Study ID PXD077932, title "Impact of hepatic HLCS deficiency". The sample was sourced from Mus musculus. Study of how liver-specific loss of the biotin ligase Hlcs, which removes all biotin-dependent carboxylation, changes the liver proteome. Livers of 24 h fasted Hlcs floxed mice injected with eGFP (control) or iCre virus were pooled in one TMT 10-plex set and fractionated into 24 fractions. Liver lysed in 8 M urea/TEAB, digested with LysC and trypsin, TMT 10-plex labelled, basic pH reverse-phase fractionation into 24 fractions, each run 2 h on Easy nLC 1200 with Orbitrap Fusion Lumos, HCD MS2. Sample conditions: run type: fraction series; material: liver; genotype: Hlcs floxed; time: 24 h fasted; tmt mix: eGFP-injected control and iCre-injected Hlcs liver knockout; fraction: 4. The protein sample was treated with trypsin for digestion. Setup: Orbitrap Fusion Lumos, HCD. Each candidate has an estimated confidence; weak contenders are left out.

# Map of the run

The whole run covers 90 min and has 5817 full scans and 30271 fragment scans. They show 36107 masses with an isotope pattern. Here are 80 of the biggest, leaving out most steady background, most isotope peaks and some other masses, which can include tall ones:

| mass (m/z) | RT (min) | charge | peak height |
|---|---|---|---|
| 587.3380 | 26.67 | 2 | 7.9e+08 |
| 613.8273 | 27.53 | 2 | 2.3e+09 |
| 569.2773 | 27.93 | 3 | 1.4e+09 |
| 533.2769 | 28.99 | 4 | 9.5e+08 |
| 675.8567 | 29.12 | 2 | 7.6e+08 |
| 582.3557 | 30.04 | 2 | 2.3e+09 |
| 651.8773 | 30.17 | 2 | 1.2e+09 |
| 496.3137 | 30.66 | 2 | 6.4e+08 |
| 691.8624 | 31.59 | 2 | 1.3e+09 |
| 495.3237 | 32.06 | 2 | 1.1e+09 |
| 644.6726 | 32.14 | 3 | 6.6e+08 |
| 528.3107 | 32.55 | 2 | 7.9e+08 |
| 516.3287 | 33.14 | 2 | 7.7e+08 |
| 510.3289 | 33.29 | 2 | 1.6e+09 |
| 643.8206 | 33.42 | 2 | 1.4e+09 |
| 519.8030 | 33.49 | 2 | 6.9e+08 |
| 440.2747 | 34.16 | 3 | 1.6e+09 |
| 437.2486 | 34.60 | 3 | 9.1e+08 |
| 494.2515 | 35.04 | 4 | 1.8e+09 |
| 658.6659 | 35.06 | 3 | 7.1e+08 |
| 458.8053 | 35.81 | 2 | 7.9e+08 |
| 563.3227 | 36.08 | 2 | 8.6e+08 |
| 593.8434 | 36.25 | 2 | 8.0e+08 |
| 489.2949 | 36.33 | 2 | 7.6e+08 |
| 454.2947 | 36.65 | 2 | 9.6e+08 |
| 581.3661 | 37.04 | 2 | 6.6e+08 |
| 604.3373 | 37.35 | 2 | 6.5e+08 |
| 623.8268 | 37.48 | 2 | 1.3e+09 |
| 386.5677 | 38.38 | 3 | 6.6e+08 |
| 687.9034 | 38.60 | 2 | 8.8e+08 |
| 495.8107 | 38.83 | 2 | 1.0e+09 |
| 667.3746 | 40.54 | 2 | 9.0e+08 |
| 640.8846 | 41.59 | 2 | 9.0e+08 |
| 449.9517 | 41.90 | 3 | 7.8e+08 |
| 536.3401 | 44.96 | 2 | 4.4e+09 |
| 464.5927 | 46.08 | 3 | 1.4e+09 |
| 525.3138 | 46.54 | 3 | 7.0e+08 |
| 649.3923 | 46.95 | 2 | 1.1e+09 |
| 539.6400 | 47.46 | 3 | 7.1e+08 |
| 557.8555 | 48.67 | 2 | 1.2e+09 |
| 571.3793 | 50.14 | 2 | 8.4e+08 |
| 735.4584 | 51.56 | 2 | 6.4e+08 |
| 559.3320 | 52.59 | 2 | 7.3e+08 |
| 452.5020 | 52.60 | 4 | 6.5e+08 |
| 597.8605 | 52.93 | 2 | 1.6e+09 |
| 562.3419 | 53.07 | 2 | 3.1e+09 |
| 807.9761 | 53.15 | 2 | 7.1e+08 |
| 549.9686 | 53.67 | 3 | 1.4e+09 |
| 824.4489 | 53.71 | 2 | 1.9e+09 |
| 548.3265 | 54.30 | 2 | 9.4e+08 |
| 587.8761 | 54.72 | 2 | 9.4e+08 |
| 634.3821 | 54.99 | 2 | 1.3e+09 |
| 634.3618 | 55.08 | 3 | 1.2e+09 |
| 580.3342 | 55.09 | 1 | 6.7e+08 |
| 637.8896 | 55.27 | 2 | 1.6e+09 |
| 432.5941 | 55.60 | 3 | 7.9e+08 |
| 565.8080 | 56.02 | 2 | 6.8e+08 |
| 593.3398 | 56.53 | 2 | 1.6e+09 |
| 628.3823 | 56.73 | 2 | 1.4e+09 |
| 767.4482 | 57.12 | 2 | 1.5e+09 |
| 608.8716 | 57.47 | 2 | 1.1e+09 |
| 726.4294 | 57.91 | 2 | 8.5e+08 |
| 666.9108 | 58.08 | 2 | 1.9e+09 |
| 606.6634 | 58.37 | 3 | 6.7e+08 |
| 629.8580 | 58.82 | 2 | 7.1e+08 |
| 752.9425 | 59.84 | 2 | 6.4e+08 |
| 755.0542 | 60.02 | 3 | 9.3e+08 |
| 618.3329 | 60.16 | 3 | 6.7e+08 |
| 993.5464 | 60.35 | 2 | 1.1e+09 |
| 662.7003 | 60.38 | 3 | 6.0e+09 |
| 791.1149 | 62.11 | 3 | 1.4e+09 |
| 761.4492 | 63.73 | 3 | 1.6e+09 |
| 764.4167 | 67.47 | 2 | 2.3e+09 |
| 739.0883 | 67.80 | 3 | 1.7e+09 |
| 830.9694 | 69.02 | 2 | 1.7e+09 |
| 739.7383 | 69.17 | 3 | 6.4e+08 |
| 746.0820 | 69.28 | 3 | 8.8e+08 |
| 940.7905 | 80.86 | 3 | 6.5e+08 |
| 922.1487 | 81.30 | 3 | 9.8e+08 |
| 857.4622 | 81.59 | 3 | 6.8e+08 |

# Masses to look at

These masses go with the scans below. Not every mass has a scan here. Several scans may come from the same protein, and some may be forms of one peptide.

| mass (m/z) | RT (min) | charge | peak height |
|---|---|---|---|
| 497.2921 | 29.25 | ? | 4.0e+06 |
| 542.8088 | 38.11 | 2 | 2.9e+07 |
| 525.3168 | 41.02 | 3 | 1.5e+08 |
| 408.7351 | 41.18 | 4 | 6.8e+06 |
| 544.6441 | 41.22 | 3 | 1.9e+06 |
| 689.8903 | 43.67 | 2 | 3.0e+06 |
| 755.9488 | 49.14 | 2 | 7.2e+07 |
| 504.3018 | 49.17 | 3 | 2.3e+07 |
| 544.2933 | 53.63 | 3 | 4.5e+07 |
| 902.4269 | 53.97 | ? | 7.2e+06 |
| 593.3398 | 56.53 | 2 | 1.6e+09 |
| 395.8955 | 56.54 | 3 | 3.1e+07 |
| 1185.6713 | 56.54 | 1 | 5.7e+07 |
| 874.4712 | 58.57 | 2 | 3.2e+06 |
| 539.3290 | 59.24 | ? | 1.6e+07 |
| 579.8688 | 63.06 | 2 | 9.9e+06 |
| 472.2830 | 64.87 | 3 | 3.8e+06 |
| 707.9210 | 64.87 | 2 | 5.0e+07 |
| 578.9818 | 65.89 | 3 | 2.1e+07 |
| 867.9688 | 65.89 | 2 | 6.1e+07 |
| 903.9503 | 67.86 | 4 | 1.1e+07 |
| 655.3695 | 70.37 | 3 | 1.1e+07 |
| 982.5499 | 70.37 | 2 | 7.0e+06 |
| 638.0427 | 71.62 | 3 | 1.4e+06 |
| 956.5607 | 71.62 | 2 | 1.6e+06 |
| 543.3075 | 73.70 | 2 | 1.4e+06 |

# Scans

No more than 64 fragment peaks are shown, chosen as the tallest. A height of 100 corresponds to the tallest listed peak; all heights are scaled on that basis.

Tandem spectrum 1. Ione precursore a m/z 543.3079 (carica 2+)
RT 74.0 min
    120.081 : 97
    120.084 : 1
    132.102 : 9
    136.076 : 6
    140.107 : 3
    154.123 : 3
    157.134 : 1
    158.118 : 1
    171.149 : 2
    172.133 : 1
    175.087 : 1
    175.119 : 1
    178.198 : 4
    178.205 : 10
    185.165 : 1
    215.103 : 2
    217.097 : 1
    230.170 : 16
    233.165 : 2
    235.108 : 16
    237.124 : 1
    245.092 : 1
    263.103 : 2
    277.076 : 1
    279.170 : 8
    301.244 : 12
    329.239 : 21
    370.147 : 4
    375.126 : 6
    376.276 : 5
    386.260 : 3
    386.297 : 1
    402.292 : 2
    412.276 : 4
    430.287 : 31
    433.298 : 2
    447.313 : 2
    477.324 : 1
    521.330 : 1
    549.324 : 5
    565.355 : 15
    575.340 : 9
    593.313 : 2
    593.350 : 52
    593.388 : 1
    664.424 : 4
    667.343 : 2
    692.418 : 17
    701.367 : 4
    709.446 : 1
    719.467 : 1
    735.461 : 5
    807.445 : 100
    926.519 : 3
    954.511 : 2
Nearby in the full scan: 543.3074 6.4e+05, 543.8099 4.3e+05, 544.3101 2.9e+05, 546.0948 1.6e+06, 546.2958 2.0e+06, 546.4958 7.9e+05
Top hit: (+229.16)-VTYVDFL
Probability: 0.98
Source protein: Glutathione S-transferase Mu 1 (Gstm1, P10649) (or a close relative)
What each peak is: 132.102 y1, 279.170 y2, 329.239 b1, 430.287 b2, 593.350 b3, 692.418 b4, 807.445 b5, 954.511 b6, 412.276 b2-18, 575.340 b3-18, 301.244 a1, 402.292 a2, 565.355 a3, 664.424 a4, 926.519 a6, 215.103 internal VD, 235.108 internal DF-28, 263.103 internal DF, 120.081 immonium F, 136.076 immonium Y, 230.170 cleaved tag

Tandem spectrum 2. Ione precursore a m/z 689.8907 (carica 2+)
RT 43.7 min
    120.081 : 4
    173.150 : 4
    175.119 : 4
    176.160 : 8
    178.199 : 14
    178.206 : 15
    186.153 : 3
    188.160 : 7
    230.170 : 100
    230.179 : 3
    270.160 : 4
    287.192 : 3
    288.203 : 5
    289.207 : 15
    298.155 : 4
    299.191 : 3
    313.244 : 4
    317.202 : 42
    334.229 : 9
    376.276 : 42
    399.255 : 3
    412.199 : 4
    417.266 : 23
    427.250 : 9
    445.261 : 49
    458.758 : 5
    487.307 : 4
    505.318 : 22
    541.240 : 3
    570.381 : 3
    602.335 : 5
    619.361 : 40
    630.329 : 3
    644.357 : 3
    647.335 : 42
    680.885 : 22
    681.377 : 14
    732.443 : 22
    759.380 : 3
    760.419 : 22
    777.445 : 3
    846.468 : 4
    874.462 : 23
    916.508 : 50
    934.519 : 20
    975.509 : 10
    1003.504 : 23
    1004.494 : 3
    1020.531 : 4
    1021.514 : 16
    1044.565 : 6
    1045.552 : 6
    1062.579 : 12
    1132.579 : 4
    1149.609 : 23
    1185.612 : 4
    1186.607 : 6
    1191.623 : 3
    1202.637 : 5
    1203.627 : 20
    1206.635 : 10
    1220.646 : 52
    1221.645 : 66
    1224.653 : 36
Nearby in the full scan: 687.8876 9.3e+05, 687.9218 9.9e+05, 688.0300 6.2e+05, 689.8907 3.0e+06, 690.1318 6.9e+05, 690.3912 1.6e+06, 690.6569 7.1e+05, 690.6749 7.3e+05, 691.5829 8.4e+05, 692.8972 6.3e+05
Top hit: (+229.16)-SQW(+15.99)LNEK(+229.16)
Probability: 0.90
Source protein: Glutathione S-transferase Mu 1 (Gstm1, P10649) (or a close relative)
What each peak is: 376.276 y1, 505.318 y2, 619.361 y3, 732.443 y4, 934.519 y5, 1062.579 y6, 317.202 b1, 445.261 b2, 647.335 b3, 760.419 b4, 874.462 b5, 1003.504 b6, 487.307 y2-18, 602.335 y3-17, 916.508 y5-18, 458.758 y5-18^2, 1044.565 y6-18, 1045.552 y6-17, 427.250 b2-18, 289.207 a1, 417.266 a2, 846.468 a5, 975.509 a6, 680.885 parent-18^2, 681.377 parent-17^2, 230.170 cleaved tag

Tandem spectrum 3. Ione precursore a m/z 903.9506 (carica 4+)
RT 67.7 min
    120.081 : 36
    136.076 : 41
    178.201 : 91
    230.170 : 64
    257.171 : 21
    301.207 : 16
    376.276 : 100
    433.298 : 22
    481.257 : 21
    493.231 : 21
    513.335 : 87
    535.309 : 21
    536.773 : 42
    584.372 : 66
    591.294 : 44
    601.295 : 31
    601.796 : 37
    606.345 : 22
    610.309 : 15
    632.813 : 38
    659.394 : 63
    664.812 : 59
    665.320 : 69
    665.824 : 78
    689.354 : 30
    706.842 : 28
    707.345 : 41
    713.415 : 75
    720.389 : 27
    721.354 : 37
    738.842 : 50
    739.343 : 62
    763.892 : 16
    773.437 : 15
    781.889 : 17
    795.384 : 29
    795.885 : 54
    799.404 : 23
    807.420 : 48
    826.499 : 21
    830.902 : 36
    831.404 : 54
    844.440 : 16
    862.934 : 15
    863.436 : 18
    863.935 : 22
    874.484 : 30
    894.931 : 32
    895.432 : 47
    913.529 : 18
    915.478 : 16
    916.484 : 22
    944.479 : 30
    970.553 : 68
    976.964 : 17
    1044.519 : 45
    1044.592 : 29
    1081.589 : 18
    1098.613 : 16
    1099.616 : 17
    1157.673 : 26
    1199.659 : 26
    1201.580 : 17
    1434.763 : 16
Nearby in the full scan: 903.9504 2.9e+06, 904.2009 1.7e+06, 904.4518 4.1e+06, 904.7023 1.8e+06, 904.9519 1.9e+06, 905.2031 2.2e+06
Top hit: (+229.16)-AYAANSHQEQM(+15.99)LAQYVESFTQGSIEAHK(+229.16)
Probability: 0.99
Source protein: Dipeptidyl peptidase 3 (Dpp3, Q99KK7)
What each peak is: 376.276 y1, 513.335 y2, 257.171 y2^2, 584.372 y3, 713.415 y4, 826.499 y5, 913.529 y6, 970.553 y7, 1098.613 y8, 1199.659 y9, 301.207 b1, 535.309 b3, 606.345 b4, 720.389 b5, 807.420 b6, 944.479 b7, 536.773 b8^2, 1201.580 b9, 601.295 b9^2, 665.320 b10^2, 738.842 b11^2, 795.384 b12^2, 830.902 b13^2, 894.931 b14^2, 1081.589 y8-17, 916.484 a7, 120.081 immonium F, 136.076 immonium Y, 230.170 cleaved tag, 601.796 b9^2+i, 665.824 b10^2+i, 739.343 b11^2+i, 795.885 b12^2+i, 831.404 b13^2+i, 895.432 b14^2+i, 1099.616 y8+i
Probably mixed in: (+229.16)-EEGWLAEHM(+15.99)LILGITNPEGK(+229.16) (3+, m/z 904.49): 433.298 y2, 659.394 y4, 773.437 y5, 844.440 b5, 874.484 y6, 915.478 b6, 1044.519 b7, 1044.592 y8, 1157.673 y9

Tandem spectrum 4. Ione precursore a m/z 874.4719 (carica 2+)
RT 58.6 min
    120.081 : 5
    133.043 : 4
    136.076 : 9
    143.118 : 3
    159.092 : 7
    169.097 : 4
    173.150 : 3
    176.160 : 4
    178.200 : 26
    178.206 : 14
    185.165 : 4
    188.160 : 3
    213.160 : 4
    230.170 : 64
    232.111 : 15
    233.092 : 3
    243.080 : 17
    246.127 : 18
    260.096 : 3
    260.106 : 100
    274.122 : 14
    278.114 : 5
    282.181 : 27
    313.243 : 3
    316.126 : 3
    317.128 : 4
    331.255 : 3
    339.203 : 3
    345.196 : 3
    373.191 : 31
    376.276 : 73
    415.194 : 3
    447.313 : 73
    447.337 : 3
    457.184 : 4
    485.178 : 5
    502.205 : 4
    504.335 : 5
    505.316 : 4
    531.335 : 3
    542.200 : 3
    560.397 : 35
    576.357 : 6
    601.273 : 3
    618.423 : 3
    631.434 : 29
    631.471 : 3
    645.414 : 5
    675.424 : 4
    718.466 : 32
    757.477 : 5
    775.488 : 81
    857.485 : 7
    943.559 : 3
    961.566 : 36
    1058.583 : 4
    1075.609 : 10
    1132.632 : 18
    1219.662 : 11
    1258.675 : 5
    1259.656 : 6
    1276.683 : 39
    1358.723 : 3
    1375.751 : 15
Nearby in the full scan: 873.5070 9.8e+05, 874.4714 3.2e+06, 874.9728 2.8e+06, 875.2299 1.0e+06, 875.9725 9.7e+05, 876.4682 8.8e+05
Top hit: VC(+57.02)IVGSGNWGSAIAK(+229.16)
Probability: 0.99
Source protein: Glycerol-3-phosphate dehydrogenase [NAD(+)], cytoplasmic (Gpd1, P13707)
What each peak is: 376.276 y1, 447.313 y2, 560.397 y3, 631.434 y4, 718.466 y5, 775.488 y6, 961.566 y7, 1075.609 y8, 1132.632 y9, 1219.662 y10, 1276.683 y11, 1375.751 y12, 260.106 b2, 373.191 b3, 757.477 y6-18, 943.559 y7-18, 1058.583 y8-17, 1258.675 y11-18, 1259.656 y11-17, 1358.723 y12-17, 232.111 a2, 345.196 a3, 185.165 internal IV-28, 213.160 internal IV, 246.127 internal C(+57.02)I-28, 274.122 internal C(+57.02)I, 316.126 internal GSGN, 133.043 immonium C(cam), 159.092 immonium W, 230.170 cleaved tag

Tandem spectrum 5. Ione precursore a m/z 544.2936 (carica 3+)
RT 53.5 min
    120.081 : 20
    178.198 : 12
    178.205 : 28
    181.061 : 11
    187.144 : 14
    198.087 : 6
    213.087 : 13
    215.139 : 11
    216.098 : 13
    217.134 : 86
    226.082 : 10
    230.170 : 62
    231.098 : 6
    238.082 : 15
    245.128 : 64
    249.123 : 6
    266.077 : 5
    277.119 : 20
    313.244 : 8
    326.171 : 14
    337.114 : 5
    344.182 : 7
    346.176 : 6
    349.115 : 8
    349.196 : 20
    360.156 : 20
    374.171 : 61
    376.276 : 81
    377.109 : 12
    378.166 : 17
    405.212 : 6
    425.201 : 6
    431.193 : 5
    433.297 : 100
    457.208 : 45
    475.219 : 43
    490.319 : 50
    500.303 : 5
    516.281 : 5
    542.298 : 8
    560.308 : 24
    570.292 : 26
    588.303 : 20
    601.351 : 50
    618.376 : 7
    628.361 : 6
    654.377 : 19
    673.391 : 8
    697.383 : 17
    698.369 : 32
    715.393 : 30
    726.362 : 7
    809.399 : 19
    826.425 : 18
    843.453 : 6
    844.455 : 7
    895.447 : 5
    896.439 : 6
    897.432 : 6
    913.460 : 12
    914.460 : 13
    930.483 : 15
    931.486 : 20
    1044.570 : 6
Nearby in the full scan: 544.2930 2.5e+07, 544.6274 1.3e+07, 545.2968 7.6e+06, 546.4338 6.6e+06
Top hit: unknown

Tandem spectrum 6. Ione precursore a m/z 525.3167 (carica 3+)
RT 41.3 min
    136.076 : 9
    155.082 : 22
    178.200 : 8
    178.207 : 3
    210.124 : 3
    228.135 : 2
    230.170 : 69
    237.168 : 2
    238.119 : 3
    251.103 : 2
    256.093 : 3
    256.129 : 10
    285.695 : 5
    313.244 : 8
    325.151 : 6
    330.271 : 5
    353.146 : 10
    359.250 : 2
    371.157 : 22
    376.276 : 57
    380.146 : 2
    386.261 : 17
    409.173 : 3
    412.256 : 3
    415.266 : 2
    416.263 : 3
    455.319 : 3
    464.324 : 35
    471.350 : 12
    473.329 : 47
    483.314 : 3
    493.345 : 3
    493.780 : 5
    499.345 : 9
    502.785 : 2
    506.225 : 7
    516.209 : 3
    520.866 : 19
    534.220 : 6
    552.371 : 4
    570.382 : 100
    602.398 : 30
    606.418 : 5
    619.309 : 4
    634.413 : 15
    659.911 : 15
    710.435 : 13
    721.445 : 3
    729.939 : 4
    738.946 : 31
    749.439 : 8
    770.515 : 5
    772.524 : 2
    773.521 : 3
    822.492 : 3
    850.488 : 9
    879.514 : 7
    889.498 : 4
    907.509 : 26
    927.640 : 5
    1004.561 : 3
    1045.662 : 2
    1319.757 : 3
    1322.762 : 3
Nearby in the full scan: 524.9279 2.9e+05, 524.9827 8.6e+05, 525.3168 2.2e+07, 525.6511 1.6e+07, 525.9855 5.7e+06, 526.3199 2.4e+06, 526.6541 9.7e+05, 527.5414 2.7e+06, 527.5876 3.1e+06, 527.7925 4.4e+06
Top hit: unknown

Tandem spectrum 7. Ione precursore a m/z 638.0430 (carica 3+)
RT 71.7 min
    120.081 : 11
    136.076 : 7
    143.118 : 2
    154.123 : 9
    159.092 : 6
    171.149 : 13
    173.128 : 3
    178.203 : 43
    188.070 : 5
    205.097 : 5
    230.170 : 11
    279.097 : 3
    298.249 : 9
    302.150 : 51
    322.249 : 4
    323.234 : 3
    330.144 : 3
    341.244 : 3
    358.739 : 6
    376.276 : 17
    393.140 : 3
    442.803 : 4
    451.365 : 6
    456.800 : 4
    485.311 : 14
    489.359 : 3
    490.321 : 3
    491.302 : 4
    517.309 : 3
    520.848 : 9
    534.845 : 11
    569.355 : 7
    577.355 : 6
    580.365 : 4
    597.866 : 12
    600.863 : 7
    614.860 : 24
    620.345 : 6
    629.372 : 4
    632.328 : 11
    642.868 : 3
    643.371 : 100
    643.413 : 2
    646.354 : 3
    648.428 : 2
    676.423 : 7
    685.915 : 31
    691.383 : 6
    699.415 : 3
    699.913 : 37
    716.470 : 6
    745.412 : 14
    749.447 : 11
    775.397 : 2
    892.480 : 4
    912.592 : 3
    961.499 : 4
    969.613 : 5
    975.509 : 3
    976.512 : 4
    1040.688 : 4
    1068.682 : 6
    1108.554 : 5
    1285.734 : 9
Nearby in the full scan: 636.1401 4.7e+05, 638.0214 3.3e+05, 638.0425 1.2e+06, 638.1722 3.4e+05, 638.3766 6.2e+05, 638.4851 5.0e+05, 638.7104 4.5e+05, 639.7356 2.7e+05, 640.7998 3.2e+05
Top hit: (+229.16)-K(+229.16)EPVGVC(+57.02)GIVIPW
Probability: 0.99
Source protein: Cytosolic 10-formyltetrahydrofolate dehydrogenase (Aldh1l1, Q8R0Y6)
What each peak is: 205.097 y1, 302.150 y2, 716.470 b2, 358.739 b2^2, 912.592 b4, 456.800 b4^2, 969.613 b5, 485.311 b5^2, 1068.682 b6, 534.845 b6^2, 614.860 b7^2, 1285.734 b8, 643.371 b8^2, 699.913 b9^2, 749.447 b10^2, 1040.688 a6, 159.092 immonium W, 230.170 cleaved tag

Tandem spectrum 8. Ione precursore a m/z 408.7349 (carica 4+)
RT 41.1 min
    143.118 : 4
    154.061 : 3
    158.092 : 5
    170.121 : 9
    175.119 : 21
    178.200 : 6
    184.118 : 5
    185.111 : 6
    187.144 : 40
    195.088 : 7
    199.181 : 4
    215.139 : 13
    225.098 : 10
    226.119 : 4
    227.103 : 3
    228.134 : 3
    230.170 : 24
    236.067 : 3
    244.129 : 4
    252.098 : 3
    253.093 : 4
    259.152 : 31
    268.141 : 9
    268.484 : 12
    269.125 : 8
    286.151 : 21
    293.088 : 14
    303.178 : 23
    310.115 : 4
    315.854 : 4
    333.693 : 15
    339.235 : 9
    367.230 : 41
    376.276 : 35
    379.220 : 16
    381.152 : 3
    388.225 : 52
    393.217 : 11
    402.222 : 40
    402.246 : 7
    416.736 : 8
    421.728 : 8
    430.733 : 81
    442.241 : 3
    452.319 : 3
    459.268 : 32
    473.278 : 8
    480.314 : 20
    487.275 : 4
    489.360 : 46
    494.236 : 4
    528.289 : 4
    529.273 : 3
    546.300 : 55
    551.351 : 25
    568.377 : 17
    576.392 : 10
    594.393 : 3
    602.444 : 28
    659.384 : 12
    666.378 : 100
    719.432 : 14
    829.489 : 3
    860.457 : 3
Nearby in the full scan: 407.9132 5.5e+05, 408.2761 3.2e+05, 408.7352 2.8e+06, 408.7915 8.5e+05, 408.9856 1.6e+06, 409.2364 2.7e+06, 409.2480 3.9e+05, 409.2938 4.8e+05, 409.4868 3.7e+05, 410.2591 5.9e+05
Top hit: (+229.16)-HLADHGLLSGVQR
Probability: 0.99
Source protein: Small ribosomal subunit protein uS14m (Mrps14, Q9CR88)
What each peak is: 175.119 y1, 303.178 y2, 402.246 y3, 459.268 y4, 546.300 y5, 659.384 y6, 829.489 y8, 367.230 b1, 184.118 b1^2, 480.314 b2, 551.351 b3, 666.378 b4, 333.693 b4^2, 402.222 b5^2, 268.484 b5^3, 860.457 b6, 430.733 b6^2, 487.275 b7^2, 158.092 y1-17, 286.151 y2-17, 442.241 y4-17, 528.289 y5-18, 529.273 y5-17, 393.217 b5-18^2, 421.728 b6-18^2, 339.235 a1, 452.319 a2, 195.088 internal HG, 225.098 internal DH-28, 226.119 internal SGV-18, 228.134 internal VQ, 244.129 internal SGV, 253.093 internal DH, 310.115 internal DHG, 381.152 internal ADHG, 230.170 cleaved tag

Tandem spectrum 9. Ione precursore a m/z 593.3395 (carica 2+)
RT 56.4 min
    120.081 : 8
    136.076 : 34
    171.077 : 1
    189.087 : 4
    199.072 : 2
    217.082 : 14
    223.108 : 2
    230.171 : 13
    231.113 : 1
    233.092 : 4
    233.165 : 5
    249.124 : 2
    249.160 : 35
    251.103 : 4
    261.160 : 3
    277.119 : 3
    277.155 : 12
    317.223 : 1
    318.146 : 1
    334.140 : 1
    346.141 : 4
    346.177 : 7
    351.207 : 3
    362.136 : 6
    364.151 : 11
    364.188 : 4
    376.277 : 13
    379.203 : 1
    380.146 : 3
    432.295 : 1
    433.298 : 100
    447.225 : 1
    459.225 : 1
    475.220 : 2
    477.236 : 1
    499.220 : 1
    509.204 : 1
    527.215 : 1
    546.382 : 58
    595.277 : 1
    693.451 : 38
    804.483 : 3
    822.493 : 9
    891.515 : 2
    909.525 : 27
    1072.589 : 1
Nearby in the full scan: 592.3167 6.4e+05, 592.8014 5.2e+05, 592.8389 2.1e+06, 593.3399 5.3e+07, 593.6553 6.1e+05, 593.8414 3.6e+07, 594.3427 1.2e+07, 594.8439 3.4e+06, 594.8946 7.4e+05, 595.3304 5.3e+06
Top hit: LYSEFLGK(+229.16)
Probability: 0.99
Source protein: Glutathione S-transferase Mu 1 (Gstm1, P10649) (or a close relative)
What each peak is: 376.277 y1, 433.298 y2, 546.382 y3, 693.451 y4, 822.493 y5, 909.525 y6, 1072.589 y7, 277.155 b2, 364.188 b3, 804.483 y5-18, 891.515 y6-18, 346.177 b3-18, 475.220 b4-18, 249.160 a2, 189.087 internal SE-28, 199.072 internal SE-18, 217.082 internal SE, 223.108 internal YS-28, 233.092 internal YS-18, 233.165 internal FL-28, 249.124 internal EF-28, 251.103 internal YS, 261.160 internal FL, 277.119 internal EF, 346.141 internal SEF-18, 362.136 internal YSE-18, 364.151 internal SEF, 380.146 internal YSE, 447.225 internal EFLG, 477.236 internal SEFL, 527.215 internal YSEF, 120.081 immonium F, 136.076 immonium Y, 230.171 cleaved tag

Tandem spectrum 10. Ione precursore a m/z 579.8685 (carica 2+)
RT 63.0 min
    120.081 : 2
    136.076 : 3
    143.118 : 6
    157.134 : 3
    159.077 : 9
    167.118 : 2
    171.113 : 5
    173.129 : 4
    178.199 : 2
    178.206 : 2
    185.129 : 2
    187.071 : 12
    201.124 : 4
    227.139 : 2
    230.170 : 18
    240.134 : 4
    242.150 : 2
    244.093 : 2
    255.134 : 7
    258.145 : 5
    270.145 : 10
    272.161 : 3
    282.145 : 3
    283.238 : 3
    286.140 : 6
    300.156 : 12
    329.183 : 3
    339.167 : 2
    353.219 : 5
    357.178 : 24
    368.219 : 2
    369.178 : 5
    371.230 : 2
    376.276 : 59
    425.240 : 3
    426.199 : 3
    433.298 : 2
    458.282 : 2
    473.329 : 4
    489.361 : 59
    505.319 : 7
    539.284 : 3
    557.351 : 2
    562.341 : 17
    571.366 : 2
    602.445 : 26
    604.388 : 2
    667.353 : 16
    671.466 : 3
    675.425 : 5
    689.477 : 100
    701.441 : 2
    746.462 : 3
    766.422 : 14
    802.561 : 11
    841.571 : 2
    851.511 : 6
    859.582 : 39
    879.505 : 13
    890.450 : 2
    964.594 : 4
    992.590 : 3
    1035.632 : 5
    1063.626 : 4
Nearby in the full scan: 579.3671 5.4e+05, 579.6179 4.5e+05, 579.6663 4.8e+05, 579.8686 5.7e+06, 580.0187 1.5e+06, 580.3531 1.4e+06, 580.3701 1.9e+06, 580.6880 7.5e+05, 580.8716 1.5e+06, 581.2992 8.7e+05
Top hit: DAIGISLLK(+229.16)
Probability: 0.99
Source protein: N-acylneuraminate cytidylyltransferase (Cmas, Q99KK2)
What each peak is: 376.276 y1, 489.361 y2, 602.445 y3, 689.477 y4, 802.561 y5, 859.582 y6, 187.071 b2, 300.156 b3, 357.178 b4, 671.466 y4-18, 841.571 y6-18, 282.145 b3-18, 339.167 b4-18, 539.284 b6-18, 159.077 a2, 272.161 a3, 329.183 a4, 143.118 internal IG-28, 157.134 internal AI-28, 171.113 internal IG, 173.129 internal IS-28, 185.129 internal AI, 201.124 internal IS, 240.134 internal GIS-18, 242.150 internal AIG, 258.145 internal GIS, 371.230 internal IGIS, 230.170 cleaved tag

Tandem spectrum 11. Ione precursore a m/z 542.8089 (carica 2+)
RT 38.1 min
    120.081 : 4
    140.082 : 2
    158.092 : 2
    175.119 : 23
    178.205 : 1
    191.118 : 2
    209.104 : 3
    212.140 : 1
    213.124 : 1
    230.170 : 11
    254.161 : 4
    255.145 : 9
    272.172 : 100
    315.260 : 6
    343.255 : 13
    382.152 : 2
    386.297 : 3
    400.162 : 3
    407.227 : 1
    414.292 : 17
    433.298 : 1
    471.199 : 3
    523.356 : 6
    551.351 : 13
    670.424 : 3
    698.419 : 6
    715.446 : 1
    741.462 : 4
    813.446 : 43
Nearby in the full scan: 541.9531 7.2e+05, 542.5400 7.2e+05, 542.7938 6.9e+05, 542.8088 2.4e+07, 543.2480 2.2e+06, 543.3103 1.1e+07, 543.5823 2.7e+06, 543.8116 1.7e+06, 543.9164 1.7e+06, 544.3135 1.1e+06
Top hit: (+229.16)-LAHFDPR
Probability: 0.99
Source protein: Glycerol-3-phosphate dehydrogenase [NAD(+)], cytoplasmic (Gpd1, P13707)
What each peak is: 175.119 y1, 272.172 y2, 343.255 b1, 414.292 b2, 551.351 b3, 698.419 b4, 813.446 b5, 407.227 b5^2, 158.092 y1-17, 254.161 y2-18, 255.145 y2-17, 315.260 a1, 386.297 a2, 523.356 a3, 670.424 a4, 209.104 internal AH, 400.162 internal HFD, 471.199 internal AHFD, 120.081 immonium F, 230.170 cleaved tag

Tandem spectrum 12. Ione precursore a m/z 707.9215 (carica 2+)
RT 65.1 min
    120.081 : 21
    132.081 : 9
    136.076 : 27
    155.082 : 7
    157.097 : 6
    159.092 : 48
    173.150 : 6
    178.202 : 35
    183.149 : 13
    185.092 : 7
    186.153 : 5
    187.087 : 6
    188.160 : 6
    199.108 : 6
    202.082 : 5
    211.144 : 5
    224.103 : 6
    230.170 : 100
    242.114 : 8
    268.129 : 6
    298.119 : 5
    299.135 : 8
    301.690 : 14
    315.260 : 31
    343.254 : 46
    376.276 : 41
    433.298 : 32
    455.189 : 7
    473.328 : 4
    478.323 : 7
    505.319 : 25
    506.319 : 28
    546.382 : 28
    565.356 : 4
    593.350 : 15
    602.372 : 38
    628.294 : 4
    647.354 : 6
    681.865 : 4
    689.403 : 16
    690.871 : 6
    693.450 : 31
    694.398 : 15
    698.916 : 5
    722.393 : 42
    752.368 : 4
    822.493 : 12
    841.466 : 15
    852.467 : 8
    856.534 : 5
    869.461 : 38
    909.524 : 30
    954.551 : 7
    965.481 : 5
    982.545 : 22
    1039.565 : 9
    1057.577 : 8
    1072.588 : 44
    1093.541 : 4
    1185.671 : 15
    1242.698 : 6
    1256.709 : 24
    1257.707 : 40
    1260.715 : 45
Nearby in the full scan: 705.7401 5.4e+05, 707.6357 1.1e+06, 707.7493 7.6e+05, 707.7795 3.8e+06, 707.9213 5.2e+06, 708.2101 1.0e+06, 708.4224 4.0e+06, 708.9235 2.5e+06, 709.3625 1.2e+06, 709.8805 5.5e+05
Compared with scan 9, this peptide measures about 229.16 Da heavier. Shared peaks include scan 9's y1, y2, y3, y4, y5, y6 and y7. Shifted by that mass: scan 9's b2 to 506.319, b3 to 593.350.
Top hit: (+229.16)-LYSEFLGK(+229.16)
Probability: 0.99
Source protein: Glutathione S-transferase Mu 1 (Gstm1, P10649) (or a close relative)
What each peak is: 376.276 y1, 433.298 y2, 546.382 y3, 693.450 y4, 822.493 y5, 909.524 y6, 1072.588 y7, 343.254 b1, 506.319 b2, 593.350 b3, 722.393 b4, 869.461 b5, 982.545 b6, 1039.565 b7, 315.260 a1, 478.323 a2, 565.356 a3, 694.398 a4, 841.466 a5, 954.551 a6, 698.916 parent-18^2, 120.081 immonium F, 136.076 immonium Y, 230.170 cleaved tag

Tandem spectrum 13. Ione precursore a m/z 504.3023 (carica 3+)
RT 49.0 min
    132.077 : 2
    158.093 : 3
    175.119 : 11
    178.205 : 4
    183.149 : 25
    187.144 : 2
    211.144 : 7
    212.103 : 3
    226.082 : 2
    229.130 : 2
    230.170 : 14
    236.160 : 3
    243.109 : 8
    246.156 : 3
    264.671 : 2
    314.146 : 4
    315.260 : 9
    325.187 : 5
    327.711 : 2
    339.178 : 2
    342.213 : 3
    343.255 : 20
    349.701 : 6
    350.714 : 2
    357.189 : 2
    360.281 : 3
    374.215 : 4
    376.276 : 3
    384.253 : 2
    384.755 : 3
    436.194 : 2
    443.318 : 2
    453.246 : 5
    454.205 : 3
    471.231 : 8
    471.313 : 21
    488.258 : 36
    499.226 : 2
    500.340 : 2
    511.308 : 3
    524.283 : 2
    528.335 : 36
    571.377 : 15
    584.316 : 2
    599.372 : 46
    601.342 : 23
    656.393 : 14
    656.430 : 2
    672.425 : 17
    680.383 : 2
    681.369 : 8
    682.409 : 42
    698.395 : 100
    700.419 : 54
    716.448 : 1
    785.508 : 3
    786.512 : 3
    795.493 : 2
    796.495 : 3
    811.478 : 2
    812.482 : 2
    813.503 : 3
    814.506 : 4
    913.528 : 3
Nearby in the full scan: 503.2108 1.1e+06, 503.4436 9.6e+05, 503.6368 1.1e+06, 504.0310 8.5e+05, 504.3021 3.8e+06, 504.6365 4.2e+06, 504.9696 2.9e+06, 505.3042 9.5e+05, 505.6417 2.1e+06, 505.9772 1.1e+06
Top hit: (+229.16)-IQGATIPINQAR
Probability: 0.99
Source protein: Cytosolic 10-formyltetrahydrofolate dehydrogenase (Aldh1l1, Q8R0Y6)
What each peak is: 175.119 y1, 246.156 y2, 374.215 y3, 488.258 y4, 601.342 y5, 698.395 y6, 349.701 y6^2, 811.478 y7, 343.255 b1, 471.313 b2, 528.335 b3, 599.372 b4, 700.419 b5, 813.503 b6, 158.093 y1-17, 229.130 y2-17, 357.189 y3-17, 471.231 y4-17, 584.316 y5-17, 681.369 y6-17, 511.308 b3-17, 682.409 b5-18, 795.493 b6-18, 315.260 a1, 443.318 a2, 500.340 a3, 571.377 a4, 672.425 a5, 785.508 a6, 183.149 internal IP-28, 211.144 internal IP, 243.109 internal NQ, 314.146 internal NQA, 325.187 internal PIN, 453.246 internal PINQ, 524.283 internal PINQA, 230.170 cleaved tag

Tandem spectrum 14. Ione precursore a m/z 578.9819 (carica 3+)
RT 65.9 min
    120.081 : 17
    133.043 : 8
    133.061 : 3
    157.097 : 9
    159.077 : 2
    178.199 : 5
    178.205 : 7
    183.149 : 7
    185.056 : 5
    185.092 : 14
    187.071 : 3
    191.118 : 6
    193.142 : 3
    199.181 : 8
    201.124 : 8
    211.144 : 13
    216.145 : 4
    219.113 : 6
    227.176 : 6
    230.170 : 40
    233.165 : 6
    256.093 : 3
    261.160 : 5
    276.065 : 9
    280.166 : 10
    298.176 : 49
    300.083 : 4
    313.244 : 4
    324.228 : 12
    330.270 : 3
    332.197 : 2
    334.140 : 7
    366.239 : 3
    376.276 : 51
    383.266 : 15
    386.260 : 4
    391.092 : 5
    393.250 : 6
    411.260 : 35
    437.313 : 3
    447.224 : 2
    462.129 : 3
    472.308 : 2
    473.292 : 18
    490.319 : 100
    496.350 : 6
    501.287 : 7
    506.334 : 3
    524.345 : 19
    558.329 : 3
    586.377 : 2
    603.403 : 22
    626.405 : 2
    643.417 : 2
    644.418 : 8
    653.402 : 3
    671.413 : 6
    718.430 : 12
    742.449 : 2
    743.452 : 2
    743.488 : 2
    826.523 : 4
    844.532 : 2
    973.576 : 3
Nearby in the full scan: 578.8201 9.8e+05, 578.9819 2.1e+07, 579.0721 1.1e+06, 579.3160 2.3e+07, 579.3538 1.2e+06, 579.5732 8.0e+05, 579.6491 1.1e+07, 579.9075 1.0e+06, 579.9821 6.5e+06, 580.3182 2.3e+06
Top hit: SPLIIFADC(+57.02)DLNK(+229.16)
Probability: 0.99
Source protein: Cytosolic 10-formyltetrahydrofolate dehydrogenase (Aldh1l1, Q8R0Y6)
What each peak is: 376.276 y1, 490.319 y2, 603.403 y3, 718.430 y4, 185.092 b2, 298.176 b3, 411.260 b4, 524.345 b5, 671.413 b6, 742.449 b7, 472.308 y2-18, 473.292 y2-17, 586.377 y3-17, 280.166 b3-18, 393.250 b4-18, 506.334 b5-18, 653.402 b6-18, 157.097 a2, 383.266 a4, 496.350 a5, 643.417 a6, 159.077 internal AD-28, 183.149 internal PL-28, 187.071 internal AD, 191.118 internal FA-28, 199.181 internal LI-28, 211.144 internal PL, 219.113 internal FA, 227.176 internal LI, 233.165 internal IF-28, 261.160 internal IF, 276.065 internal DC(+57.02), 324.228 internal PLI, 332.197 internal IFA, 334.140 internal FAD, 391.092 internal DC(+57.02)D, 437.313 internal PLII, 447.224 internal IFAD, 462.129 internal ADC(+57.02)D, 120.081 immonium F, 133.043 immonium C(cam), 230.170 cleaved tag

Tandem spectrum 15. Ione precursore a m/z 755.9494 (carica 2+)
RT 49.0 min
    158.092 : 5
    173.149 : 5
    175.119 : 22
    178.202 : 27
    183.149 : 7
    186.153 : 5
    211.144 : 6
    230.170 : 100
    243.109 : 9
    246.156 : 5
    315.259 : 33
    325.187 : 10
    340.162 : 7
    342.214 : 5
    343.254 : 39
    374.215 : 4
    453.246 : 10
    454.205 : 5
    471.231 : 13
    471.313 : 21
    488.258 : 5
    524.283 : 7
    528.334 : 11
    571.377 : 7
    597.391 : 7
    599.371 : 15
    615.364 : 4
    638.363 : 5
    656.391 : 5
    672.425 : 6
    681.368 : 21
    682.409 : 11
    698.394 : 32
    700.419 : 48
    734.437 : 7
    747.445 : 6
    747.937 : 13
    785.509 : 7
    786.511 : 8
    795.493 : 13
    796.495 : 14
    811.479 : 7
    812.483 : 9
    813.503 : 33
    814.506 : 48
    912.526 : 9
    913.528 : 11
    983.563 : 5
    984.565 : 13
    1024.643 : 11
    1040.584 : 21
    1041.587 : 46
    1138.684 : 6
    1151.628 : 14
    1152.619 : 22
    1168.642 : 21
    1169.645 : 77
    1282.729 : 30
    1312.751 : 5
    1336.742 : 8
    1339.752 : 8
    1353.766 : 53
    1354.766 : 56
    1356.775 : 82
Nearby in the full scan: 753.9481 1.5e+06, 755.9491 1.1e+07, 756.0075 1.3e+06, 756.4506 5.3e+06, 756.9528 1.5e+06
The same neutral mass as scan 13, in a different charge state and at about the same time. Shared peaks include scan 13's b5, b6, y1, y2, y3, y4, y6 and y7.
Top hit: (+229.16)-IQGATIPINQAR
Probability: 0.99
Source protein: Cytosolic 10-formyltetrahydrofolate dehydrogenase (Aldh1l1, Q8R0Y6)
What each peak is: 175.119 y1, 246.156 y2, 374.215 y3, 488.258 y4, 698.394 y6, 811.479 y7, 912.526 y8, 983.563 y9, 1040.584 y10, 1168.642 y11, 343.254 b1, 471.313 b2, 528.334 b3, 599.371 b4, 700.419 b5, 813.503 b6, 158.092 y1-17, 471.231 y4-17, 681.368 y6-17, 682.409 b5-18, 795.493 b6-18, 315.259 a1, 571.377 a4, 672.425 a5, 785.509 a6, 325.187 internal PIN, 453.246 internal PINQ, 524.283 internal PINQA, 230.170 cleaved tag

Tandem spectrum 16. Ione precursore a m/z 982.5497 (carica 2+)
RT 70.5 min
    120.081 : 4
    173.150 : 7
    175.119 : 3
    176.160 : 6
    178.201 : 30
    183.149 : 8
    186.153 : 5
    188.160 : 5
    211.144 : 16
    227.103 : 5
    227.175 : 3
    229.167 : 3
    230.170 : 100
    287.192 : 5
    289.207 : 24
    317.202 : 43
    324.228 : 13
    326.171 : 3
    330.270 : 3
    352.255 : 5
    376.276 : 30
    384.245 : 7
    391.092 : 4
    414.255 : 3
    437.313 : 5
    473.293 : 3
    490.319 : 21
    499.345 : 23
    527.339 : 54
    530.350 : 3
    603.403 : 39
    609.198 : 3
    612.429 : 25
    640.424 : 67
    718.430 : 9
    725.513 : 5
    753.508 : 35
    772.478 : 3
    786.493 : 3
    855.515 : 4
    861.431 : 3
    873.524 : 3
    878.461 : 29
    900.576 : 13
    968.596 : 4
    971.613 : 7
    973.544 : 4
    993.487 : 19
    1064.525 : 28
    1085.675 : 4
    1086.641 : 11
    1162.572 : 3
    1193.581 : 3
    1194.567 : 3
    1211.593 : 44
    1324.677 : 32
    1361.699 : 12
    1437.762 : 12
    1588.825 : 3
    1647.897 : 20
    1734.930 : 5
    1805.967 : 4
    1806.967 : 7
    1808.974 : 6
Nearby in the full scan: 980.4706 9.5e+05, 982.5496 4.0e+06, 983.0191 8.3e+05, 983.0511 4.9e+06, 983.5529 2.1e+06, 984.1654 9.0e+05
Against scan 14, this peptide measures about 229.16 Da heavier. Recurring here: that scan's y1, y2, y3 and y4. Shifted by that mass: that scan's b2 to 414.255, b3 to 527.339, b4 to 640.424, b5 to 753.508, b6 to 900.576.
Top hit: (+229.16)-SPLIIFADC(+57.02)DLNK(+229.16)
Probability: 0.99
Source protein: Cytosolic 10-formyltetrahydrofolate dehydrogenase (Aldh1l1, Q8R0Y6)
What each peak is: 376.276 y1, 490.319 y2, 603.403 y3, 718.430 y4, 878.461 y5, 993.487 y6, 1064.525 y7, 1211.593 y8, 1324.677 y9, 1437.762 y10, 1647.897 y12, 317.202 b1, 414.255 b2, 527.339 b3, 640.424 b4, 753.508 b5, 900.576 b6, 971.613 b7, 1086.641 b8, 1361.699 b10, 1588.825 b12, 473.293 y2-17, 861.431 y5-17, 1193.581 y8-18, 1194.567 y8-17, 289.207 a1, 499.345 a3, 612.429 a4, 725.513 a5, 973.544 parent-18^2, 183.149 internal PL-28, 211.144 internal PL, 227.175 internal LI, 324.228 internal PLI, 391.092 internal DC(+57.02)D, 437.313 internal PLII, 120.081 immonium F, 230.170 cleaved tag

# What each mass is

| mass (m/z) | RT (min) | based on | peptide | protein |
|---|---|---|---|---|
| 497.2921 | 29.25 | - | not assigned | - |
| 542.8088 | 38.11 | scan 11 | (+229.16)-LAHFDPR | Gpd1 |
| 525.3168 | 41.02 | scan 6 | not assigned | - |
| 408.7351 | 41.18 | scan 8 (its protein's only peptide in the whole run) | (+229.16)-HLADHGLLSGVQR | Mrps14 (rests on one peptide) |
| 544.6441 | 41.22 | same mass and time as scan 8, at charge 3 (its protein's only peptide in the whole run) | (+229.16)-HLADHGLLSGVQR | Mrps14 (rests on one peptide) |
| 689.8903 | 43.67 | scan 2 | (+229.16)-SQW(+15.99)LNEK(+229.16) | Gstm1 (or a close relative) |
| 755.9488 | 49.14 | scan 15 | (+229.16)-IQGATIPINQAR | Aldh1l1 |
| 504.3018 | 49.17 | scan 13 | (+229.16)-IQGATIPINQAR | Aldh1l1 |
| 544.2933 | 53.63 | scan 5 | not assigned | - |
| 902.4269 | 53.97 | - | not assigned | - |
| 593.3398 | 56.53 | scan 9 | LYSEFLGK(+229.16) | Gstm1 (or a close relative) |
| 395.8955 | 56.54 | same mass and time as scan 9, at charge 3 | LYSEFLGK(+229.16) | Gstm1 (or a close relative) |
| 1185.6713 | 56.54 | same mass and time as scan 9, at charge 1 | LYSEFLGK(+229.16) | Gstm1 (or a close relative) |
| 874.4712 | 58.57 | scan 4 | VC(+57.02)IVGSGNWGSAIAK(+229.16) | Gpd1 |
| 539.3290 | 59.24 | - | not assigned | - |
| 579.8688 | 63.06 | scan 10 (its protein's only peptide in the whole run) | DAIGISLLK(+229.16) | Cmas (rests on one peptide) |
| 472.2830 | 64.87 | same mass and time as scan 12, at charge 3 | (+229.16)-LYSEFLGK(+229.16) | Gstm1 (or a close relative) |
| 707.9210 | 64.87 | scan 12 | (+229.16)-LYSEFLGK(+229.16) | Gstm1 (or a close relative) |
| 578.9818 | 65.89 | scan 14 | SPLIIFADC(+57.02)DLNK(+229.16) | Aldh1l1 |
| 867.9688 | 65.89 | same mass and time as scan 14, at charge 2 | SPLIIFADC(+57.02)DLNK(+229.16) | Aldh1l1 |
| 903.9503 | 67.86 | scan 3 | (+229.16)-AYAANSHQEQM(+15.99)LAQYVESFTQGSIEAHK(+229.16) | Dpp3 |
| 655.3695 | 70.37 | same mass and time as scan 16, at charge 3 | (+229.16)-SPLIIFADC(+57.02)DLNK(+229.16) | Aldh1l1 |
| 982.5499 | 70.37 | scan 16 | (+229.16)-SPLIIFADC(+57.02)DLNK(+229.16) | Aldh1l1 |
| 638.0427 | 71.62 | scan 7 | (+229.16)-K(+229.16)EPVGVC(+57.02)GIVIPW | Aldh1l1 |
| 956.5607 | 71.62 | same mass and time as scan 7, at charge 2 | (+229.16)-K(+229.16)EPVGVC(+57.02)GIVIPW | Aldh1l1 |
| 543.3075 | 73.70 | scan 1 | (+229.16)-VTYVDFL | Gstm1 (or a close relative) |

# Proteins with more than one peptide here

- Scans 1, 2, 9 and 12: 3 peptides of Glutathione S-transferase Mu 1 (Gstm1, P10649). These scans cover residues 44-50, 137-144 and 153-159 of its 218 residues. Each could also come from a close relative.
- Scans 4 and 11: 2 peptides of Glycerol-3-phosphate dehydrogenase [NAD(+)], cytoplasmic (Gpd1, P13707). These scans cover residues 6-20 and 29-35 of its 349 residues.
- Scans 7, 13, 14, 15 and 16: 3 peptides of Cytosolic 10-formyltetrahydrofolate dehydrogenase (Aldh1l1, Q8R0Y6). These scans cover residues 540-551, 561-573 and 678-690 of its 902 residues.